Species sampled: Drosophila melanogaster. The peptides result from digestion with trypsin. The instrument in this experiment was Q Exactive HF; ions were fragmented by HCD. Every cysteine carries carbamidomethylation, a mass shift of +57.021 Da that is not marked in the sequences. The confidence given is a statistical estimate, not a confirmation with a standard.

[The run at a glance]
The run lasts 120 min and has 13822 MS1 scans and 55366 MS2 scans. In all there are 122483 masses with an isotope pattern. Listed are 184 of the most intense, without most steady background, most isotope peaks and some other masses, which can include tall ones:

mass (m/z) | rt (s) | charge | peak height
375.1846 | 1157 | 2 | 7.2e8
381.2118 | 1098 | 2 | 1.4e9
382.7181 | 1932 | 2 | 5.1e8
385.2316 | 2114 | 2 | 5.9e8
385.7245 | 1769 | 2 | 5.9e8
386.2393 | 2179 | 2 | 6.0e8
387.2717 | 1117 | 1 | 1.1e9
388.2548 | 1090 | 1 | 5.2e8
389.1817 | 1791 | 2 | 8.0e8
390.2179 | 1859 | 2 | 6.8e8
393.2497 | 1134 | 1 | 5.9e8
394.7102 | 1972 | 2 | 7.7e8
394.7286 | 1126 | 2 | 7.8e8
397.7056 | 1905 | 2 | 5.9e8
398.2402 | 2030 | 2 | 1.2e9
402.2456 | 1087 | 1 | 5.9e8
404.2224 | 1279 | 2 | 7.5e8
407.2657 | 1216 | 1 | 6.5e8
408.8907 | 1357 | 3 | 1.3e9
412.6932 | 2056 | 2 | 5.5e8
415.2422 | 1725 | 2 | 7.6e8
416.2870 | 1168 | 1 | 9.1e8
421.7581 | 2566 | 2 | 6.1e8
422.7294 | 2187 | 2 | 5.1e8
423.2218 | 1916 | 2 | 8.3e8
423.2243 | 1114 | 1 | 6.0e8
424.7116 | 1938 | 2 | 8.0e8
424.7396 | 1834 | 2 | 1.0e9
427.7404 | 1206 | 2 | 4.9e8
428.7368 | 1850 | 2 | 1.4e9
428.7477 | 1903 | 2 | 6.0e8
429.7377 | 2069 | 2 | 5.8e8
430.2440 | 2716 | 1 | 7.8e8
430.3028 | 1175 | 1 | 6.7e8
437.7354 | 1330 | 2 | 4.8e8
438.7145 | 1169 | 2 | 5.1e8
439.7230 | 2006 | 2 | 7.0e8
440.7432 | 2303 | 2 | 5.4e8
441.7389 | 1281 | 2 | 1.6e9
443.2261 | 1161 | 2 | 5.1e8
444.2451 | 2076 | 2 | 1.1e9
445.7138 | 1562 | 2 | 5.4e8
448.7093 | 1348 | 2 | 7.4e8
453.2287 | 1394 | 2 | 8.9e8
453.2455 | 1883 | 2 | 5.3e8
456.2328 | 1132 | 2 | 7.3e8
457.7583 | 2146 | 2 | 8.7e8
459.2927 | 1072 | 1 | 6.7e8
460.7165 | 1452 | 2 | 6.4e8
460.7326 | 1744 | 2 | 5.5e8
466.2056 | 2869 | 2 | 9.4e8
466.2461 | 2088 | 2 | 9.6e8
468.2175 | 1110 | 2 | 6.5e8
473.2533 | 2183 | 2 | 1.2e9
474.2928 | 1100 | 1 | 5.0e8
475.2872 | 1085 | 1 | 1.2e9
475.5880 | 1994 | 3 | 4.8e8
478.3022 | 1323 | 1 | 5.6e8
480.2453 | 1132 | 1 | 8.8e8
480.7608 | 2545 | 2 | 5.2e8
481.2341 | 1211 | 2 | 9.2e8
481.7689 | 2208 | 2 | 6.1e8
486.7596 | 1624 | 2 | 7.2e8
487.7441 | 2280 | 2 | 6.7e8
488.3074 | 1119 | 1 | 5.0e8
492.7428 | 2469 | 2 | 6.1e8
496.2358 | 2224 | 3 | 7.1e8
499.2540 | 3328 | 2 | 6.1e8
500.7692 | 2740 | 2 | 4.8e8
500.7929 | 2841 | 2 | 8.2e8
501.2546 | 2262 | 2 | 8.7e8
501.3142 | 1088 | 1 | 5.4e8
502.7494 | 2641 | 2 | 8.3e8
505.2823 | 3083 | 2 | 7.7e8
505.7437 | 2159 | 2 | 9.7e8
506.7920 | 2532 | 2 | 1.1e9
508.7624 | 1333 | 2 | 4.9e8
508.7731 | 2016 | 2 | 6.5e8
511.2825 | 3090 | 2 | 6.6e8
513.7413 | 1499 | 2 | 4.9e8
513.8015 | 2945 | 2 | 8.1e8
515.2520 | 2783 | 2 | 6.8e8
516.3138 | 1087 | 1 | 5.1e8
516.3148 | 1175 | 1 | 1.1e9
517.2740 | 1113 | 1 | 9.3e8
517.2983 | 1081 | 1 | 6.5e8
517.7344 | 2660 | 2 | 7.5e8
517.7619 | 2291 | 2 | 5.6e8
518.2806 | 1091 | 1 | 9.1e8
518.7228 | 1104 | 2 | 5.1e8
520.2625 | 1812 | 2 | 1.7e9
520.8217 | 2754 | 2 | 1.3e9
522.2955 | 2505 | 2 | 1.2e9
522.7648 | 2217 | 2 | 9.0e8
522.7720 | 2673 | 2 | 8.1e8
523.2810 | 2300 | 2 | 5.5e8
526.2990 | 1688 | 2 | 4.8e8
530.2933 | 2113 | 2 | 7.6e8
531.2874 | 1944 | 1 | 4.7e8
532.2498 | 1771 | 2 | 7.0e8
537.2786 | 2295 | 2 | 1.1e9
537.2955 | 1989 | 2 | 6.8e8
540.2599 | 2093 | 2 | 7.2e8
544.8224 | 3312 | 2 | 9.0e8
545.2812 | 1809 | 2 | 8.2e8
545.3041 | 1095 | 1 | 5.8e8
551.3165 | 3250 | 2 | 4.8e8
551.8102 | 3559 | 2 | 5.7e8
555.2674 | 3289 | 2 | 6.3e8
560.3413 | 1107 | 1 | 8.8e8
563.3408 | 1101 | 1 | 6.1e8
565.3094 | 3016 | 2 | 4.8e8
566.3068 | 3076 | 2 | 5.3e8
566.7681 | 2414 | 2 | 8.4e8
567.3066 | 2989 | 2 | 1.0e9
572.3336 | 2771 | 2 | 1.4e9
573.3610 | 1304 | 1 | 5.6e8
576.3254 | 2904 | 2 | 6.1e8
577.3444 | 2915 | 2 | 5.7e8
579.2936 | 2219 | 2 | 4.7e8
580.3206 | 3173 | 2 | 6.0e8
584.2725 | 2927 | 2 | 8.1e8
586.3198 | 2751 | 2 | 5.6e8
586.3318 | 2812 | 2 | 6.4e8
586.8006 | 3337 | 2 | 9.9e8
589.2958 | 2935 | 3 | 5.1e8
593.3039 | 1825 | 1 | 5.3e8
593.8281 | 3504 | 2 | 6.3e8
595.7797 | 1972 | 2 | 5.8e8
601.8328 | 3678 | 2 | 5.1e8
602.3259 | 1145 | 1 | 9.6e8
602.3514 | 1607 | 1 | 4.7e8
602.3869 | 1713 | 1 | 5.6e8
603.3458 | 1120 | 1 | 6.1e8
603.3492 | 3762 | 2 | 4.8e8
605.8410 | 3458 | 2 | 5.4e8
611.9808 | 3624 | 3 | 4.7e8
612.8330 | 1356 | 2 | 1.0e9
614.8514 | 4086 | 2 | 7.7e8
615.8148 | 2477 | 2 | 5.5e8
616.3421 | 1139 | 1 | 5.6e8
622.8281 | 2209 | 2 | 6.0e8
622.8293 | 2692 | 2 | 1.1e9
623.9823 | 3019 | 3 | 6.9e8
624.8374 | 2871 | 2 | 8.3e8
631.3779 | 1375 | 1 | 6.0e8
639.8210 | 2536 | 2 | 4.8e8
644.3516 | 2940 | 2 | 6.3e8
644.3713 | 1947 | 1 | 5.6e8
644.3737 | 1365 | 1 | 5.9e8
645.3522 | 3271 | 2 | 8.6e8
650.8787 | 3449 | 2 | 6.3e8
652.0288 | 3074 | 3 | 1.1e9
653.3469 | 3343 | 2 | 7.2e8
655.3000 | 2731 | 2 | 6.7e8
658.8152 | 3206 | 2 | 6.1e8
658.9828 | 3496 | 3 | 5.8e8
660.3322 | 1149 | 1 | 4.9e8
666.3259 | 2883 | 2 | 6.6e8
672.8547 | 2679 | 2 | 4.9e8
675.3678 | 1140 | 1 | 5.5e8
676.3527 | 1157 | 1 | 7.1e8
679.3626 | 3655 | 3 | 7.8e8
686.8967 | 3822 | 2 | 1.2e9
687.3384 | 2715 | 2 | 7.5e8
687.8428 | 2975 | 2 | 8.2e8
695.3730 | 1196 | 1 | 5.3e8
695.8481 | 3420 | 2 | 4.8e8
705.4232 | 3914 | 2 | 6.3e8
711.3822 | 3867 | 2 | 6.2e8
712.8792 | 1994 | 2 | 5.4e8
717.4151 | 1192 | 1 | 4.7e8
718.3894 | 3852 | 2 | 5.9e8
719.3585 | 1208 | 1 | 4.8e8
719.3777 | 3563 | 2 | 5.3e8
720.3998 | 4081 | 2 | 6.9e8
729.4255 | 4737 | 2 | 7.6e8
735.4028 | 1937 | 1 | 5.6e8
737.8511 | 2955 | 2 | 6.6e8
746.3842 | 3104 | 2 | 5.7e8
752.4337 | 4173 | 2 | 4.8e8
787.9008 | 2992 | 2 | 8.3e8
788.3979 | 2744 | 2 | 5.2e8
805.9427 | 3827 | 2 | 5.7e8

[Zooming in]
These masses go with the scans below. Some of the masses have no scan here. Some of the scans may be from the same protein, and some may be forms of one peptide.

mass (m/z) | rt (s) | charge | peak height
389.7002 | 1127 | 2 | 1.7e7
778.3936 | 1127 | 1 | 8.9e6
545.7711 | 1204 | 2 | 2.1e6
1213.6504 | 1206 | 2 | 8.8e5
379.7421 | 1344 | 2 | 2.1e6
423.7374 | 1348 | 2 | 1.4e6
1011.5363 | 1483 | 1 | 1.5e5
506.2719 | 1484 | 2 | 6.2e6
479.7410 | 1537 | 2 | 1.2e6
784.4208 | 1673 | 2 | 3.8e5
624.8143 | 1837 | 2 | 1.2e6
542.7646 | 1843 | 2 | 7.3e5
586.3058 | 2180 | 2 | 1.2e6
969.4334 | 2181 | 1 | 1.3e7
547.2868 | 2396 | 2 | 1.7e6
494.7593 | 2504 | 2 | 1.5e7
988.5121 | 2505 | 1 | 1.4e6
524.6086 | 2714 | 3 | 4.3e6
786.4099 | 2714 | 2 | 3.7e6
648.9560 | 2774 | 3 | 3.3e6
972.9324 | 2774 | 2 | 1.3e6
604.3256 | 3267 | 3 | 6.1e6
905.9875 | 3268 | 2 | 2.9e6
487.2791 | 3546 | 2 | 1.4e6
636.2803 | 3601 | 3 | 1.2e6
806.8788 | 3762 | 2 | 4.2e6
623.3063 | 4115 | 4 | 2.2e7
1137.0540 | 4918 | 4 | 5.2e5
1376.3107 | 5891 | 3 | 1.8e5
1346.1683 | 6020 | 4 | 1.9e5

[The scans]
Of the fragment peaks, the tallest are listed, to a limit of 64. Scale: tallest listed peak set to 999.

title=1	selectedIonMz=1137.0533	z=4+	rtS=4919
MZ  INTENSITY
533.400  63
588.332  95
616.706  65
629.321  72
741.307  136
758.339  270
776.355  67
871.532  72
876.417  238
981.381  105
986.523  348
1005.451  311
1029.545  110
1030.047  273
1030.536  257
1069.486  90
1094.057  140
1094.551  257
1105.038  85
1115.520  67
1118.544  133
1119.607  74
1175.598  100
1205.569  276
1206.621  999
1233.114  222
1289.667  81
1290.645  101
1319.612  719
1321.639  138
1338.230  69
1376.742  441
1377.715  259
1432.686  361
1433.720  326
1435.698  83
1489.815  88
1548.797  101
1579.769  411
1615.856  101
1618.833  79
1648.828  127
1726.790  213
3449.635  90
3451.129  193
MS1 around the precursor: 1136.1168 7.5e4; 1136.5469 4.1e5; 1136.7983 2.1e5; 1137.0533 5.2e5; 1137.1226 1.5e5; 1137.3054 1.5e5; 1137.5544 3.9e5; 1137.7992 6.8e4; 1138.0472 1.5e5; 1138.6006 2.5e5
ID: NLTDENAPDVYSCMQLLLDYGASPNIVDQGEFTPLHHVLR via the M+3 peak
Conf.: strong, 90%
From: Transient receptor potential cation channel protein painless (pain, Q9W0Y6)
Peak assignments:
y7	871.53
y13	1548.80
y17^2	986.52
y18^2	1030.05
y20^2	1094.06
y21^2	1175.60
y22^2	1233.11
y23^2	1289.67
b7	758.34
b10	1069.49
b7-NH3	741.31
y20^2 13C	1094.55

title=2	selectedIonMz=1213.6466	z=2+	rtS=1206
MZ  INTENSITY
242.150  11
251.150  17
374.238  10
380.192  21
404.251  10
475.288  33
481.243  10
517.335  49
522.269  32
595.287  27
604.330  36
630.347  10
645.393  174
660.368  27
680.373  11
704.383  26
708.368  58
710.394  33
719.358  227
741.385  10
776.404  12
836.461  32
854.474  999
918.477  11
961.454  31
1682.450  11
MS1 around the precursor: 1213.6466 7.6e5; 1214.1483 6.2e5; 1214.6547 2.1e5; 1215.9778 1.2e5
ID: unknown

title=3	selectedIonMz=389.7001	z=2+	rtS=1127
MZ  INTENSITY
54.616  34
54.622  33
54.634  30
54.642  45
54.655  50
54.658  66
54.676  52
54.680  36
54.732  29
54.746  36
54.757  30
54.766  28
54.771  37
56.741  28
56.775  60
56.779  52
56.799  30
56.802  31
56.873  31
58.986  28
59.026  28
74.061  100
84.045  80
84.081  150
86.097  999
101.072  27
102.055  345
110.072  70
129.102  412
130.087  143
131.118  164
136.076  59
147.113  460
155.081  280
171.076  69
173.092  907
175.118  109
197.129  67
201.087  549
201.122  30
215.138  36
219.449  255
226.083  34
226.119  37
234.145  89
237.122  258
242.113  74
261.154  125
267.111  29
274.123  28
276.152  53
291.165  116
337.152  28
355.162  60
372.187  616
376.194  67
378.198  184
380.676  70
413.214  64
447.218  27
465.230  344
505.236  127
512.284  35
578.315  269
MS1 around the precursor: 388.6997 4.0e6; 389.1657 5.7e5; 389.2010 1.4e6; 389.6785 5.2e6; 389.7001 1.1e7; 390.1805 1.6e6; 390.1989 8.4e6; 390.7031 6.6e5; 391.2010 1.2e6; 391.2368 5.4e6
ID: AEISSGSK
Conf.: very strong, 99%
From: Adenylate kinase 2 (Ak2, Q9U915)
Peak assignments:
y1	147.11
y2	234.15
y3	291.17
y4	378.20
y5	465.23
y6	578.32
b2	201.09
y1-H2O	129.10
y1-NH3	130.09
y5-H2O	447.22
a2	173.09
int IS	201.12
immonium E-H2O	84.05
immonium K-NH3	84.08
immonium L/I	86.10
immonium E	102.06

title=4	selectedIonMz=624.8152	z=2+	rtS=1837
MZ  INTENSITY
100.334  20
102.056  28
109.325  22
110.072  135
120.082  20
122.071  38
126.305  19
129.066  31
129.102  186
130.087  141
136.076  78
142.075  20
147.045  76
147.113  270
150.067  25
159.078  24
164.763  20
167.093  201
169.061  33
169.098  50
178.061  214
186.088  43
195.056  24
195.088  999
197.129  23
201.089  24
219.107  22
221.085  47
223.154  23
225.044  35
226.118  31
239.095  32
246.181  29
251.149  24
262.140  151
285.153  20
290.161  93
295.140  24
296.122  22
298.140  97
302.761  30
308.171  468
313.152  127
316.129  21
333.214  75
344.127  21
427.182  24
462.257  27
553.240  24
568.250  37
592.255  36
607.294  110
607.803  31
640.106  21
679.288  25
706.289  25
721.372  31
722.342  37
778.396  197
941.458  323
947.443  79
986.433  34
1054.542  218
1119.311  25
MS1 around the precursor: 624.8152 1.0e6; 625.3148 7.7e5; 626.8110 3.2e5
ID: GHLYGTSAESVK
Conf.: very strong, 99%
From: Menage a trois, isoform A (metro, A1Z8G0)
Peak assignments:
y1	147.11
y2	246.18
y3	333.21
y4	462.26
y7	721.37
y8	778.40
y9	941.46
y10	1054.54
b2	195.09
b3	308.17
y1-H2O	129.10
y1-NH3	130.09
b3-H2O	290.16
a2	167.09
int GT	159.08
int AE	201.09
int HL-CO	223.15
int HL	251.15
immonium E	102.06
immonium H	110.07
immonium Y	136.08

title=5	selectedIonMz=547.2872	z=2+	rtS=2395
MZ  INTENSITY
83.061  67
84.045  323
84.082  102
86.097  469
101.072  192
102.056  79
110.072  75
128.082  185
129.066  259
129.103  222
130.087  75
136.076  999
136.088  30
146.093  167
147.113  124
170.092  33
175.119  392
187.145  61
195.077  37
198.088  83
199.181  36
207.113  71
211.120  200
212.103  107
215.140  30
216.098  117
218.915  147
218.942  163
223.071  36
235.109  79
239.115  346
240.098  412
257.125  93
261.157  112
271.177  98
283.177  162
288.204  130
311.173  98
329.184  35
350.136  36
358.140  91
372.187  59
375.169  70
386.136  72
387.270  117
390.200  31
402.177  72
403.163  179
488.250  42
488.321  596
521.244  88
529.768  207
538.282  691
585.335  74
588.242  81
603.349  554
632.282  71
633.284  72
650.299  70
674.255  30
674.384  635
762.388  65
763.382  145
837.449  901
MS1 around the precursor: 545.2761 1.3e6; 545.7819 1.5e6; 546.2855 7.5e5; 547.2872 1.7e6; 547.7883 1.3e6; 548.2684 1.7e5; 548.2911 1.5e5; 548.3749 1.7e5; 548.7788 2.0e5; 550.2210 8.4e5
ID: QQYADTVLR
Conf.: very strong, 99%
From: Vinculin (Vinc, O46037)
Peak assignments:
y1	175.12
y2	288.20
y3	387.27
y4	488.32
y5	603.35
y6	674.38
y7	837.45
b2	257.13
y2-NH3	271.18
y5-H2O	585.34
y6-NH3^2	329.18
b2-H2O	239.12
b2-NH3	240.10
b3-H2O	402.18
b3-NH3	403.16
b5-H2O	588.24
a1	101.07
precursor-H2O^2	538.28
int YA-CO	207.11
int YA	235.11
int YAD	350.14
immonium Q-NH3	84.05
immonium L/I	86.10
immonium Y	136.08

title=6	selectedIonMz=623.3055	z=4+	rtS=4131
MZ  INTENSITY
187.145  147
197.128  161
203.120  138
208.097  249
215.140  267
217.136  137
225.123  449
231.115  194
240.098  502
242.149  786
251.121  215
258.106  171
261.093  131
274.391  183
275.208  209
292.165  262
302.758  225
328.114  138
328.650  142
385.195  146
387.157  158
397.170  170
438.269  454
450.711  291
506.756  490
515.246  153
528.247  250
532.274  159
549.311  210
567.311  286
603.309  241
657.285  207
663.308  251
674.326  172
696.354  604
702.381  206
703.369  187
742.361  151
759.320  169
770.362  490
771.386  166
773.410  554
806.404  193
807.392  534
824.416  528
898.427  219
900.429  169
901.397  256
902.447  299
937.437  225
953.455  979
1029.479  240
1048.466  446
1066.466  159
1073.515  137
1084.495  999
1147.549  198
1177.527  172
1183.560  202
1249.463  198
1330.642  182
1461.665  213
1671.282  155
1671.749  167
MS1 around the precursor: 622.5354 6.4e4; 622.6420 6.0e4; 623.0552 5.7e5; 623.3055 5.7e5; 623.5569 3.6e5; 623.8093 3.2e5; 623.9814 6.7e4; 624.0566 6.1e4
ID: unknown
Seems to contain ions of: LQQFFNHIMFVMEQEEYKK, 4+, precursor 623.06. Ions: b2 242.15, y2 275.21, y3 438.27, y4 567.31, y5 696.35, y6 824.42, y7 953.46, y8 1084.50, y9 1183.56, y10 1330.64

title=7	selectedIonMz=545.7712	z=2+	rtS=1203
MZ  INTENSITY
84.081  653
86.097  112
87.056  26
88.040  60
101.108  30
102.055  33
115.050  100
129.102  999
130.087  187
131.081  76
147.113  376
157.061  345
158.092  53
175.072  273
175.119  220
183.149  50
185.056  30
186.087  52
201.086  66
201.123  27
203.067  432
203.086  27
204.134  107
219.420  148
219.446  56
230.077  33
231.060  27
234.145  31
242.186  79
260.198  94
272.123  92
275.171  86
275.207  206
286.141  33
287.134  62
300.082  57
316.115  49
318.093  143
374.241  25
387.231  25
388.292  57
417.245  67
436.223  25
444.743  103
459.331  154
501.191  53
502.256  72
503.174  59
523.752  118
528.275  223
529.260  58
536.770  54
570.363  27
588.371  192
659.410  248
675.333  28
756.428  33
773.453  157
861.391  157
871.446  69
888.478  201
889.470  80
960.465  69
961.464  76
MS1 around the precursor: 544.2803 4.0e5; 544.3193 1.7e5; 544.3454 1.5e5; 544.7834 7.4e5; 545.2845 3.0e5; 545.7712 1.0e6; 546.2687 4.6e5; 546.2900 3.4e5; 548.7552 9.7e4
ID: SDDNAEALKK
Conf.: very strong, 99%
From: Adenylate kinase 2 (Ak2, Q9U915)
Peak assignments:
y1	147.11
y2	275.21
y3	388.29
y4	459.33
y5	588.37
y6	659.41
y7	773.45
y7^2	387.23
y8	888.48
y8^2	444.74
y9^2	502.26
b2	203.07
b3	318.09
b5	503.17
y1-H2O	129.10
y1-NH3	130.09
y5-H2O	570.36
y7-NH3	756.43
y8-NH3	871.45
b2-H2O	185.06
b3-H2O	300.08
a2	175.07
precursor-H2O^2	536.77
int NA-CO	158.09
int NA	186.09
int AE	201.09
int DN	230.08
int DD	231.06
int LK	242.19
int AEA	272.12
immonium K-NH3	84.08
immonium L/I	86.10
immonium N	87.06
immonium D	88.04
immonium K	101.11
immonium E	102.06
Likely also present: KVGEGDEVAGK, 2+, precursor 544.78. Ions: y2 204.13, y3 275.17, y4 374.24, y7 675.33, y9 861.39, y10 960.47

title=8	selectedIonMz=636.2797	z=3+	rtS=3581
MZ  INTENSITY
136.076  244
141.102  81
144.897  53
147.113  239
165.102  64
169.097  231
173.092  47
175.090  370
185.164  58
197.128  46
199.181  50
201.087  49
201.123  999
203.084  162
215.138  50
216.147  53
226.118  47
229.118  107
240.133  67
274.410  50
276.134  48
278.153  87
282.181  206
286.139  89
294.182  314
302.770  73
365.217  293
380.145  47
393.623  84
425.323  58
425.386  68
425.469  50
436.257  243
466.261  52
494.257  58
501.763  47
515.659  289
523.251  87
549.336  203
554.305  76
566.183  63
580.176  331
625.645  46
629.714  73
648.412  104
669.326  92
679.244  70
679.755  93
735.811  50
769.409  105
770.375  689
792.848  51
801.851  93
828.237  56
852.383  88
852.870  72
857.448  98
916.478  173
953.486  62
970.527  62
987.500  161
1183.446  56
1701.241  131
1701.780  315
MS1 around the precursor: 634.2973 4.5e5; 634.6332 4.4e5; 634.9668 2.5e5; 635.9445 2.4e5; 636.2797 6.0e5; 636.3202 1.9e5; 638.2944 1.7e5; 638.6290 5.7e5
ID: unknown

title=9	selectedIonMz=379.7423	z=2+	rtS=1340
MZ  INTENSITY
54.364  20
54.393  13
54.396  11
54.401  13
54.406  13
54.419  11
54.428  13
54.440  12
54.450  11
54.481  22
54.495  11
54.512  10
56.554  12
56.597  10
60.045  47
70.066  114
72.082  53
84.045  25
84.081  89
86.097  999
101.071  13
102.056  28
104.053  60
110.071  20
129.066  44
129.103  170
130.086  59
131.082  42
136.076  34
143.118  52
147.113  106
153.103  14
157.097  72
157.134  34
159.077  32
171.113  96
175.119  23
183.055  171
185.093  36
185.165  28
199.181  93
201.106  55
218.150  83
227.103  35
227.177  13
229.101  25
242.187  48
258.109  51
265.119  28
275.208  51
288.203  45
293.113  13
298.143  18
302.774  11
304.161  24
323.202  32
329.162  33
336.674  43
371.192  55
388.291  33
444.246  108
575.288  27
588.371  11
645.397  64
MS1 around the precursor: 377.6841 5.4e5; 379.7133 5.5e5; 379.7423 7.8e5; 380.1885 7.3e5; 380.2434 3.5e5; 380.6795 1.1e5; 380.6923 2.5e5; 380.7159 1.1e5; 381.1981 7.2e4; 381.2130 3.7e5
ID: LGAELKK
Conf.: very strong, 98%
From: Adenylate kinase 2 (Ak2, Q9U915)
Peak assignments:
y1	147.11
y2	275.21
y3	388.29
y5	588.37
y6	645.40
y6^2	323.20
b2	171.11
b4	371.19
y1-H2O	129.10
y1-NH3	130.09
b2-H2O	153.10
a2	143.12
int GA-CO	101.07
int GA	129.07
int LK	242.19
int GAE	258.11
immonium E-H2O	84.05
immonium K-NH3	84.08
immonium L/I	86.10
immonium E	102.06

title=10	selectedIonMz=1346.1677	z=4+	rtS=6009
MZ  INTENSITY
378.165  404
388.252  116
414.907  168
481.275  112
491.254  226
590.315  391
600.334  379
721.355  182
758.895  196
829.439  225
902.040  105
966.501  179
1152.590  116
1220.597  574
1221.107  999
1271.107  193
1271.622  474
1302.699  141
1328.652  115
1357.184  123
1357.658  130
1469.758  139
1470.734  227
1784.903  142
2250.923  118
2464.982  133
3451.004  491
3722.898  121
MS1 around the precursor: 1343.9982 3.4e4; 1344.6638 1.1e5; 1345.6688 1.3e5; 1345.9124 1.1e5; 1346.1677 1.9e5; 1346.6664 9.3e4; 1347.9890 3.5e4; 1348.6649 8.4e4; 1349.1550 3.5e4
ID: unassigned

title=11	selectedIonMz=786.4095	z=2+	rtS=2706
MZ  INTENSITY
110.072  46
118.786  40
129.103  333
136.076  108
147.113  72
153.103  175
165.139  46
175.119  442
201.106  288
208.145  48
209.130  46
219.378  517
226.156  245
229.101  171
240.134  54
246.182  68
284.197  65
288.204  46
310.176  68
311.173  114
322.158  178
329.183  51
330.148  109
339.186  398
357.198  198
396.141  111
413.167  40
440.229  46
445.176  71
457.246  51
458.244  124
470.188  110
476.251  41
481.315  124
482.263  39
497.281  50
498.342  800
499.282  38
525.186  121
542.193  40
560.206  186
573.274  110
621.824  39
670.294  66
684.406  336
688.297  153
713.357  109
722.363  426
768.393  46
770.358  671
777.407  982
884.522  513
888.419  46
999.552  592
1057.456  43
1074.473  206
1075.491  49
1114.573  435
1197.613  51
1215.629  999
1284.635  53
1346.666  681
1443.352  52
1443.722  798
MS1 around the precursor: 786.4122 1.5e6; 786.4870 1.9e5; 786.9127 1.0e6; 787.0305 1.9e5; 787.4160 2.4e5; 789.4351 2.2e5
ID: KPMTDDVTGEPLIR
Conf.: very strong, 99%
From: Adenylate kinase 2 (Ak2, Q9U915)
Peak assignments:
y1	175.12
y2	288.20
y4	498.34
y6	684.41
y8	884.52
y9	999.55
y10	1114.57
y11	1215.63
y12	1346.67
y13	1443.72
y13^2	722.36
b2	226.16
b3	357.20
b4	458.24
b5	573.27
b6	688.30
b8	888.42
b10	1074.47
b12	1284.64
y4-NH3	481.32
y11-H2O	1197.61
y13-H2O^2	713.36
b2-H2O	208.15
b2-NH3	209.13
b3-H2O	339.19
b4-H2O	440.23
b6-H2O	670.29
b10-NH3	1057.46
precursor-H2O^2	777.41
int PM-CO	201.11
int PM	229.10
int PMT	330.15
int PMTD	445.18
int PMTDD	560.21

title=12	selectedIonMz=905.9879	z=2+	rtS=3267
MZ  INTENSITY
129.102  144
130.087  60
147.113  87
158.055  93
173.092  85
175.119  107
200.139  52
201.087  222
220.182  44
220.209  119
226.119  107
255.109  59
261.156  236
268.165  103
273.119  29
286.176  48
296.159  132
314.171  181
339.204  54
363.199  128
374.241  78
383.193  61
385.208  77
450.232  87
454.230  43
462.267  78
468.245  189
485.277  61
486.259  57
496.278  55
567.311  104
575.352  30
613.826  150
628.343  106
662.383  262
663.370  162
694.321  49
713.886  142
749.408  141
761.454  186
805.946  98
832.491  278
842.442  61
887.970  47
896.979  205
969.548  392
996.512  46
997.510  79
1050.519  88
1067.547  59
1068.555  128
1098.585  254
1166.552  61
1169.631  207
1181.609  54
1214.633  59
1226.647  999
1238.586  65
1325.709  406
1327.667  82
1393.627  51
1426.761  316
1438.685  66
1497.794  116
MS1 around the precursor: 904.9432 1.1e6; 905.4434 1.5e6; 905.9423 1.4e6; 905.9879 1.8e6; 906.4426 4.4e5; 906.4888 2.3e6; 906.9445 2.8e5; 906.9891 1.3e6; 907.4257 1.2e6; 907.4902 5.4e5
ID: EALATVGAEHAVSLVSTR
Conf.: very strong, 99%
From: Delta-1-pyrroline-5-carboxylate synthase (P5CS, Q9VNW6)
Peak assignments:
y1	175.12
y3	363.20
y4	462.27
y5	575.35
y6	662.38
y7	761.45
y8	832.49
y9	969.55
y9^2	485.28
y10	1098.59
y11	1169.63
y12	1226.65
y12^2	613.83
y13	1325.71
y13^2	663.37
y14	1426.76
y14^2	713.89
y15	1497.79
y15^2	749.41
y16^2	805.95
b2	201.09
b3	314.17
b4	385.21
b5	486.26
b11	1050.52
b3-H2O	296.16
b5-H2O	468.25
b6-H2O	567.31
a2	173.09
a3	286.18
precursor-H2O^2	896.98

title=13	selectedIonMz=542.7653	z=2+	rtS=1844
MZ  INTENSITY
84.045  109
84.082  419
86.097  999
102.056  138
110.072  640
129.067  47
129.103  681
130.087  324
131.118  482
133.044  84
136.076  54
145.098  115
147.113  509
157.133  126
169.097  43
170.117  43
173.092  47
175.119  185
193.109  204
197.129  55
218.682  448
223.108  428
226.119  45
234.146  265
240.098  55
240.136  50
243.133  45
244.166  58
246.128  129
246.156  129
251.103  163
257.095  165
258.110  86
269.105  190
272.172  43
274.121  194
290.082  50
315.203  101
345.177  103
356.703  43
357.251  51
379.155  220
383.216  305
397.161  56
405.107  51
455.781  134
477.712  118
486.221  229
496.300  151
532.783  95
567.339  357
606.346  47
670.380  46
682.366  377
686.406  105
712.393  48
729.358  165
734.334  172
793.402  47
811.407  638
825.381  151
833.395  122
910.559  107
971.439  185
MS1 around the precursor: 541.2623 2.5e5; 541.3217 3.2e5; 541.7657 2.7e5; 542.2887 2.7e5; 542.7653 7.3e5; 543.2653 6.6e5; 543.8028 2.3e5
ID: LCEDAIHAR
Conf.: very strong, 99%
From: Vinculin (Vinc, O46037)
Peak assignments:
y1	175.12
y2	246.16
y3	383.22
y4	496.30
y5	567.34
y6	682.37
y7	811.41
y8	971.44
y8^2	486.22
b2	274.12
y7-H2O	793.40
y8-NH3^2	477.71
a2	246.13
int CED	405.11
immonium E-H2O	84.05
immonium L/I	86.10
immonium E	102.06
immonium H	110.07
immonium C(cam)	133.04

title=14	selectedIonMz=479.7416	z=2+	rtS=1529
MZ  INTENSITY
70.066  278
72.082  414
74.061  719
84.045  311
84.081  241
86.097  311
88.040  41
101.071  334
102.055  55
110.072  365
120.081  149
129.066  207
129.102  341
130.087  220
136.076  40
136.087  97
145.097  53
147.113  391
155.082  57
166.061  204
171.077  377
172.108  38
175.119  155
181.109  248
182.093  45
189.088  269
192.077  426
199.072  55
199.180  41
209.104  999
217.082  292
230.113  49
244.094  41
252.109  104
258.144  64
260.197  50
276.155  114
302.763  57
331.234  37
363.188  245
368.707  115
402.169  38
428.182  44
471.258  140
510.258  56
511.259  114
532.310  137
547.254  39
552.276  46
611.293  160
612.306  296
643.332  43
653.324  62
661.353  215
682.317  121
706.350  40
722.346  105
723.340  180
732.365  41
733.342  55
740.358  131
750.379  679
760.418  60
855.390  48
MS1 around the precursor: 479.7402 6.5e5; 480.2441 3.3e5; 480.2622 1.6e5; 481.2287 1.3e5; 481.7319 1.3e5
ID: AHPTFTER
Conf.: moderate, 75%
Also possible: another sequence or form [very weak, 25%]
From: Delta-1-pyrroline-5-carboxylate synthase (P5CS, Q9VNW6), if the peptide is right
Peak assignments:
y1	175.12
y4	552.28
y5	653.32
y6	750.38
b2	209.10
y6-H2O	732.37
a2	181.11
immonium P	70.07
immonium T	74.06
immonium E-H2O	84.05
immonium E	102.06
immonium H	110.07
immonium F	120.08
Likely also present: QAVESNAIK, 2+, precursor 480.26. Ions: y1 147.11, y2 260.20, y3 331.23, y5 532.31, y6 661.35, y7 760.42

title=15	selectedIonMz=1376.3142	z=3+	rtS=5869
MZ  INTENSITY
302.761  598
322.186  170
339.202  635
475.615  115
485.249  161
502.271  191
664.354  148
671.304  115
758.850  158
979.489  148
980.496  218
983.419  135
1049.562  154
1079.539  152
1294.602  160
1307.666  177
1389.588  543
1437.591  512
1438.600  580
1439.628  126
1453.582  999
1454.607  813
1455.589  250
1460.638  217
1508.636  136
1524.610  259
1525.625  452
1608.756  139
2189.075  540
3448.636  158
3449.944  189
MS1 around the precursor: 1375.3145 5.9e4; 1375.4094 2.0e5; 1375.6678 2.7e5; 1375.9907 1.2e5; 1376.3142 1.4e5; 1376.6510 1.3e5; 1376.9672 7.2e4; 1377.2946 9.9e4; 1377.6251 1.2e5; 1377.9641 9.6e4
ID: none found

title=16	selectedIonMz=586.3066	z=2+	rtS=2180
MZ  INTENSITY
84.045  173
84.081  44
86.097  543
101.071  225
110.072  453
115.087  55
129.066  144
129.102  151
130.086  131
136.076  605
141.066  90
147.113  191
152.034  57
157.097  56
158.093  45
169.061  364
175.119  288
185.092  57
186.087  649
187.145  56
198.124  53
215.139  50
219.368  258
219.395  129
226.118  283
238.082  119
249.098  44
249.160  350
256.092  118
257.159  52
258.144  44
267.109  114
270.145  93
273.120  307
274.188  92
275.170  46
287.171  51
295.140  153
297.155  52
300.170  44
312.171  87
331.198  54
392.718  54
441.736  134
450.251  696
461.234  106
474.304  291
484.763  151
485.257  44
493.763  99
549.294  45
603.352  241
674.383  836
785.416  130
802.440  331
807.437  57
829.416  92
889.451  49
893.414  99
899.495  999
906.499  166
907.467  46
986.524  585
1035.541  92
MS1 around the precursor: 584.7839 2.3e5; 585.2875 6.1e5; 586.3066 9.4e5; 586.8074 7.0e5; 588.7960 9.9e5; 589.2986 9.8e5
ID: GQSPQAESLVR
Conf.: very strong, 99%
From: Vinculin (Vinc, O46037)
Peak assignments:
y1	175.12
y2	274.19
y4	474.30
y5	603.35
y6	674.38
y7	802.44
y8	899.50
y8^2	450.25
y9	986.52
y9^2	493.76
b2	186.09
b3	273.12
y2-NH3	257.16
y7-NH3	785.42
y7-H2O^2	392.72
y8-NH3^2	441.74
y9-H2O^2	484.76
y9-NH3^2	485.26
b2-NH3	169.06
b3-NH3	256.09
a2	158.09
int SP-CO	157.10
int SP	185.09
int PQ-CO	198.12
int PQ	226.12
int PQA	297.16
immonium E-H2O	84.05
immonium L/I	86.10
immonium Q	101.07

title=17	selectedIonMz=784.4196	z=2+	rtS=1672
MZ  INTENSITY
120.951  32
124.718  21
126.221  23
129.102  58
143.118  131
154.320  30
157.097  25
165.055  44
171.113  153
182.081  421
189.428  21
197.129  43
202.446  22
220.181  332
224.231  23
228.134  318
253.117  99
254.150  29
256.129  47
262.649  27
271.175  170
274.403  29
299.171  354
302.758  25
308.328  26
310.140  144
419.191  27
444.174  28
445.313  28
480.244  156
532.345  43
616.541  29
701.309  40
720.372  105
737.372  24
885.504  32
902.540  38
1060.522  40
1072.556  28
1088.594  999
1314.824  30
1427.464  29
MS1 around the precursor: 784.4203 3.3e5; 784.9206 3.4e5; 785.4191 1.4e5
ID: unidentified

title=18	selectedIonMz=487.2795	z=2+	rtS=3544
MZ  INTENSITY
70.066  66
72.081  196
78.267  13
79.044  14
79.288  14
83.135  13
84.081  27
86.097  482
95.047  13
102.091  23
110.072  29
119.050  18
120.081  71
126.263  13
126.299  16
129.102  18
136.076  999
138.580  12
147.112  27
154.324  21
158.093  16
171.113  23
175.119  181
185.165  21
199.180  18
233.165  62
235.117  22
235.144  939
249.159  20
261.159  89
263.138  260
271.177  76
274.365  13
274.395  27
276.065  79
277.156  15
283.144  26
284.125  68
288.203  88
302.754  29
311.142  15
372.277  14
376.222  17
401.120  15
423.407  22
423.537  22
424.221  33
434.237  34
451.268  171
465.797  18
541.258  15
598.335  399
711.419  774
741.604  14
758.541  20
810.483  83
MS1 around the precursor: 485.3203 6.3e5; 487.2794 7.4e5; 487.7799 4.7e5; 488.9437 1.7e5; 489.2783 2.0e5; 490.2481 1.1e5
ID: YVIFYIR
Conf.: very strong, 99%
From: Cofilin/actin-depolymerizing factor homolog (tsr, P45594)
Peak assignments:
y1	175.12
y2	288.20
y3	451.27
y4	598.34
y5	711.42
y6	810.48
b2	263.14
b3	376.22
y1-NH3	158.09
y2-NH3	271.18
y3-NH3	434.24
a2	235.14
int IF-CO	233.17
int YI-CO	249.16
int IF	261.16
int YI	277.16
int IFY	424.22
immonium V	72.08
immonium L/I	86.10
immonium F	120.08
immonium Y	136.08

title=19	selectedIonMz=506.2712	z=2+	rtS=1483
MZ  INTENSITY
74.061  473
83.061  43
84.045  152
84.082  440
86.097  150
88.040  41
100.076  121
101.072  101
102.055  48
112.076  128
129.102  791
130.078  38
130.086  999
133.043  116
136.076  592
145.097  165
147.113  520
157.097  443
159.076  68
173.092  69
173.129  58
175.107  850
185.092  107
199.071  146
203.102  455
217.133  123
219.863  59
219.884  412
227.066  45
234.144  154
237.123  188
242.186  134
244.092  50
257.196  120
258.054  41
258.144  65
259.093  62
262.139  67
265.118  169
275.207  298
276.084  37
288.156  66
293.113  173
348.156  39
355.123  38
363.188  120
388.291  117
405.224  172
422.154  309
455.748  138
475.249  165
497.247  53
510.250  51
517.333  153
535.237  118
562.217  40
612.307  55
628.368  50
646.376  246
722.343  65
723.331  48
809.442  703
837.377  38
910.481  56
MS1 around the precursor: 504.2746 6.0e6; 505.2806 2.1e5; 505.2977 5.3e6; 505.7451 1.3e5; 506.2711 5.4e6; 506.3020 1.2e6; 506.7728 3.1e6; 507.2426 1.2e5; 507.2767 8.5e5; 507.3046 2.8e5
ID: TTYEEIKK
Conf.: very strong, 99%
From: Cofilin/actin-depolymerizing factor homolog (tsr, P45594)
Peak assignments:
y1	147.11
y2	275.21
y3	388.29
y4	517.33
y5	646.38
y6	809.44
y6^2	405.22
y7	910.48
y7^2	455.75
b2	203.10
y1-H2O	129.10
y1-NH3	130.09
y2-H2O	257.20
y5-H2O	628.37
b2-H2O	185.09
b3-H2O	348.16
a1	74.06
a2	175.11
int TY-CO	237.12
int IK	242.19
int EE	259.09
int TY	265.12
int YE	293.11
int YEE	422.15
int YEEI	535.24
immonium E-H2O	84.05
immonium K-NH3	84.08
immonium L/I	86.10
immonium E	102.06
immonium Y	136.08

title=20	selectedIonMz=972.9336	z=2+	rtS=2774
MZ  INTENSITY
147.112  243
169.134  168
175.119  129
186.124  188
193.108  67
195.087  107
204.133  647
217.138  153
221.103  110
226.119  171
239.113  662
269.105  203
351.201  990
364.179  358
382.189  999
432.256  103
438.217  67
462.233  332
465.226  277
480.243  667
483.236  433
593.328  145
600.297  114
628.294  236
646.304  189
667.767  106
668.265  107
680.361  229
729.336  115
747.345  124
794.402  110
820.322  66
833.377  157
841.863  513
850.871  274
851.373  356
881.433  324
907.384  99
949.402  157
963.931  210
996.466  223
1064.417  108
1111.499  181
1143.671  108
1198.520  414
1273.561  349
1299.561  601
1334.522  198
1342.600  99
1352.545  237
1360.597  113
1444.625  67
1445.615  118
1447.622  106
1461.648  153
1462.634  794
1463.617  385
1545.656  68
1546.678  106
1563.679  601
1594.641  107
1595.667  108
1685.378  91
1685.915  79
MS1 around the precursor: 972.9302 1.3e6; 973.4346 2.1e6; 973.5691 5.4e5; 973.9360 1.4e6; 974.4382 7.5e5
ID: LMHTYTSDDSNSIEFGK
Conf.: very strong, 99%
From: Delta-1-pyrroline-5-carboxylate synthase (P5CS, Q9VNW6)
Peak assignments:
y1	147.11
y2	204.13
y3	351.20
y4	480.24
y5	593.33
y6	680.36
y7	794.40
y8	881.43
y9	996.47
y10	1111.50
y11	1198.52
y12	1299.56
y13	1462.63
y14	1563.68
y15^2	850.87
b3	382.19
b4	483.24
b5	646.30
b6	747.35
b8	949.40
b9	1064.42
b12	1352.55
y2-H2O	186.12
y4-H2O	462.23
y13-H2O	1444.63
y13-NH3	1445.62
y14-H2O	1545.66
y15-H2O^2	841.86
y16-H2O^2	907.38
b3-H2O	364.18
b4-H2O	465.23
b5-H2O	628.29
b6-H2O	729.34
b12-H2O	1334.52
b12-H2O^2	667.77
b12-NH3^2	668.27
b13-H2O	1447.62
a2	217.14
precursor-H2O^2	963.93
int HT-H2O	221.10
int HT	239.11
int MH	269.11
y15^2 13C	851.37

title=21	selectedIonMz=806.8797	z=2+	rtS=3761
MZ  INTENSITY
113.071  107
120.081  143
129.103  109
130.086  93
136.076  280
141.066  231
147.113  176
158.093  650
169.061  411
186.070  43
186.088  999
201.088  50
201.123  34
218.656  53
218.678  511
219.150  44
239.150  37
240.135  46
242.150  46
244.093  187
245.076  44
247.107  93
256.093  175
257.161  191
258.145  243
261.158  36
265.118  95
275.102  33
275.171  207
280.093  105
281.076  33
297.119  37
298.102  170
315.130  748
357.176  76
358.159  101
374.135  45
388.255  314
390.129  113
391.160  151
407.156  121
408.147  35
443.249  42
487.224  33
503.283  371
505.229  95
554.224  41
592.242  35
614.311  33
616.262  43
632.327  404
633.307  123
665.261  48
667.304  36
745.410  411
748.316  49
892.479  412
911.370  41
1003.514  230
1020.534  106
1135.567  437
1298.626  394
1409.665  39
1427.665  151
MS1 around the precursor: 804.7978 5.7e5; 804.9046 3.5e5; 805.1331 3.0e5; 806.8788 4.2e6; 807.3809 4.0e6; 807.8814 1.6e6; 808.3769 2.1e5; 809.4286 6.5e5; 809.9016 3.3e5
ID: NAEYDQFLEDIQK
Conf.: very strong, 99%
From: Cofilin/actin-depolymerizing factor homolog (tsr, P45594)
Peak assignments:
y1	147.11
y2	275.17
y3	388.26
y4	503.28
y5	632.33
y6	745.41
y7	892.48
y8	1020.53
y9	1135.57
y10	1298.63
y11	1427.67
b2	186.09
b3	315.13
y1-H2O	129.10
y1-NH3	130.09
y2-H2O	257.16
y2-NH3	258.15
y5-H2O	614.31
y8-NH3	1003.51
y11-H2O	1409.67
b2-NH3	169.06
b3-H2O	297.12
b3-NH3	298.10
a2	158.09
int AE	201.09
int IQ	242.15
int DQ	244.09
int ED	245.08
int FL	261.16
int DIQ	357.18
int LED	358.16
int DQF	391.16
int YDQ	407.16
int FLED	505.23
int YDQF	554.22
immonium F	120.08
immonium Y	136.08

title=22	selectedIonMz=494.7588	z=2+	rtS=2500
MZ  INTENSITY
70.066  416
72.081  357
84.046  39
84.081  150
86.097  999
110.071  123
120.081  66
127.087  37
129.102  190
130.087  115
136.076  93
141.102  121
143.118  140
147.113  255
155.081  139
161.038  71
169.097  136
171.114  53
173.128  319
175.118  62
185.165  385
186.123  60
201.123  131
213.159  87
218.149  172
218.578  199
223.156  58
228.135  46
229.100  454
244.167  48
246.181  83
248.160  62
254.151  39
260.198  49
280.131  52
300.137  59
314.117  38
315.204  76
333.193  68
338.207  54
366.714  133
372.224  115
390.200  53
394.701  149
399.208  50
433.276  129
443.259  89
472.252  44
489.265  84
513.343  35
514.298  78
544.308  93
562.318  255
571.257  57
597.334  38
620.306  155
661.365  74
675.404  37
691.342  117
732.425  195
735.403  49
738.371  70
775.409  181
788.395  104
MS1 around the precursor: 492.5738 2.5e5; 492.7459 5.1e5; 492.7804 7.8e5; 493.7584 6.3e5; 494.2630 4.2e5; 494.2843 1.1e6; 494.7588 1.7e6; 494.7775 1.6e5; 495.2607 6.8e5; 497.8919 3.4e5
ID: SLPAMVGDAK
Conf.: very strong, 99%
From: Vinculin (Vinc, O46037)
Peak assignments:
y1	147.11
y2	218.15
y4	390.20
y5	489.27
y6	620.31
y7	691.34
y8	788.40
y8^2	394.70
b2	201.12
y1-H2O	129.10
y1-NH3	130.09
a2	173.13
int PA-CO	141.10
int PA	169.10
int PAM	300.14
int PAMV	399.21
int PAMVGD	571.26
immonium P	70.07
immonium V	72.08
immonium K-NH3	84.08
immonium L/I	86.10

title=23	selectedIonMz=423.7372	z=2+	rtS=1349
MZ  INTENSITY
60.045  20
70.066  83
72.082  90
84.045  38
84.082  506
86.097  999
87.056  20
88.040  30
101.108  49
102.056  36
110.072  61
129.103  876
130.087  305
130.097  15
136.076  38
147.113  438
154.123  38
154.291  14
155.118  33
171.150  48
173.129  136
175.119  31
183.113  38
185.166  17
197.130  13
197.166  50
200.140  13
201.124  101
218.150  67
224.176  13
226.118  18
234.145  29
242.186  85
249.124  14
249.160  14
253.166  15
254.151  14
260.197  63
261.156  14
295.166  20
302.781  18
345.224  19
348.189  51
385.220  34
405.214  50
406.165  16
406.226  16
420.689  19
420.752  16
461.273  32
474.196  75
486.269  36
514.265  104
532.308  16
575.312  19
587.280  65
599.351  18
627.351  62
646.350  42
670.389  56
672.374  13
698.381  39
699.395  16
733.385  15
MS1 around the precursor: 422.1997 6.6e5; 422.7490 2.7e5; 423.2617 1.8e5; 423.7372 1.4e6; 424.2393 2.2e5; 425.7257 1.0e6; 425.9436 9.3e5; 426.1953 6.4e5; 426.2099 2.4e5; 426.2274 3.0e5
ID: LSNAISNK
Conf.: very strong, 99%
From: Vinculin (Vinc, O46037)
Peak assignments:
y1	147.11
y2	261.16
y3	348.19
y4	461.27
y5	532.31
y6	646.35
y7	733.39
b2	201.12
y1-H2O	129.10
y1-NH3	130.09
b2-H2O	183.11
a2	173.13
immonium S	60.05
immonium K-NH3	84.08
immonium L/I	86.10
immonium N	87.06
immonium K	101.11

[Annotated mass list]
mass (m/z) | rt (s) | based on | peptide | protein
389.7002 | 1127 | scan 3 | AEISSGSK | Ak2
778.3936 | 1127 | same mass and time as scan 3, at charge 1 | AEISSGSK | Ak2
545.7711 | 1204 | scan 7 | SDDNAEALKK | Ak2
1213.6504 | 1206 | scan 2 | unlabelled | -
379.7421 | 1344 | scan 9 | LGAELKK | Ak2
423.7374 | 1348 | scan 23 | LSNAISNK | Vinc
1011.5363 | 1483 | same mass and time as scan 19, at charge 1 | TTYEEIKK | tsr
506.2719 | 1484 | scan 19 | TTYEEIKK | tsr
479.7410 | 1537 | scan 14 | AHPTFTER (uncertain) | P5CS, if the peptide is right
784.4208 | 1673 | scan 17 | unlabelled | -
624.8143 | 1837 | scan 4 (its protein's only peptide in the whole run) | GHLYGTSAESVK | metro (rests on one peptide)
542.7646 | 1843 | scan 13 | LCEDAIHAR | Vinc
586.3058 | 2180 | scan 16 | GQSPQAESLVR | Vinc
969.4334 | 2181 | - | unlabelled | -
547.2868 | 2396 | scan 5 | QQYADTVLR | Vinc
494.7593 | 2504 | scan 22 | SLPAMVGDAK | Vinc
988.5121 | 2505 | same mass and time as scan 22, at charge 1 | SLPAMVGDAK | Vinc
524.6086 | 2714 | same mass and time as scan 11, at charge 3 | KPMTDDVTGEPLIR | Ak2
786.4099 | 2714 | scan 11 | KPMTDDVTGEPLIR | Ak2
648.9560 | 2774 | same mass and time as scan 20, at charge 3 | LMHTYTSDDSNSIEFGK | P5CS
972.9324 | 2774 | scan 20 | LMHTYTSDDSNSIEFGK | P5CS
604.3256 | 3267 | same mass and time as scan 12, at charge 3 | EALATVGAEHAVSLVSTR | P5CS
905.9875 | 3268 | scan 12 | EALATVGAEHAVSLVSTR | P5CS
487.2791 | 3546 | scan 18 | YVIFYIR | tsr
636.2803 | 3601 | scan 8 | unlabelled | -
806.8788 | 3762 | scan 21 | NAEYDQFLEDIQK | tsr
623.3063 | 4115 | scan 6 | unlabelled | -
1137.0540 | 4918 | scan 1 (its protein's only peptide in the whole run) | NLTDENAPDVYSCMQLLLDYGASPNIVDQGEFTPLHHVLR via the M+3 peak | pain (rests on one peptide)
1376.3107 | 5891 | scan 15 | unlabelled | -
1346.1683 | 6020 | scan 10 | unlabelled | -

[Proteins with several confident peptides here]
- Scans 3, 7, 9 and 11: 4 peptides of Adenylate kinase 2 (Ak2, Q9U915). These scans cover residues 55-69, 164-177 and 179-188 of its 240 residues.
- Scans 5, 13, 16, 22 and 23: 5 peptides of Vinculin (Vinc, O46037). These scans cover residues 268-275, 343-353, 586-594, 622-630 and 679-688 of its 961 residues.
- Scans 12 and 20: 2 peptides of Delta-1-pyrroline-5-carboxylate synthase (P5CS, Q9VNW6). These scans cover residues 270-286 and 508-525 of its 776 residues. Scan 14 may belong here too.
- Scans 18, 19 and 21: 3 peptides of Cofilin/actin-depolymerizing factor homolog (tsr, P45594). These scans cover residues 13-20, 26-32 and 46-58 of its 148 residues.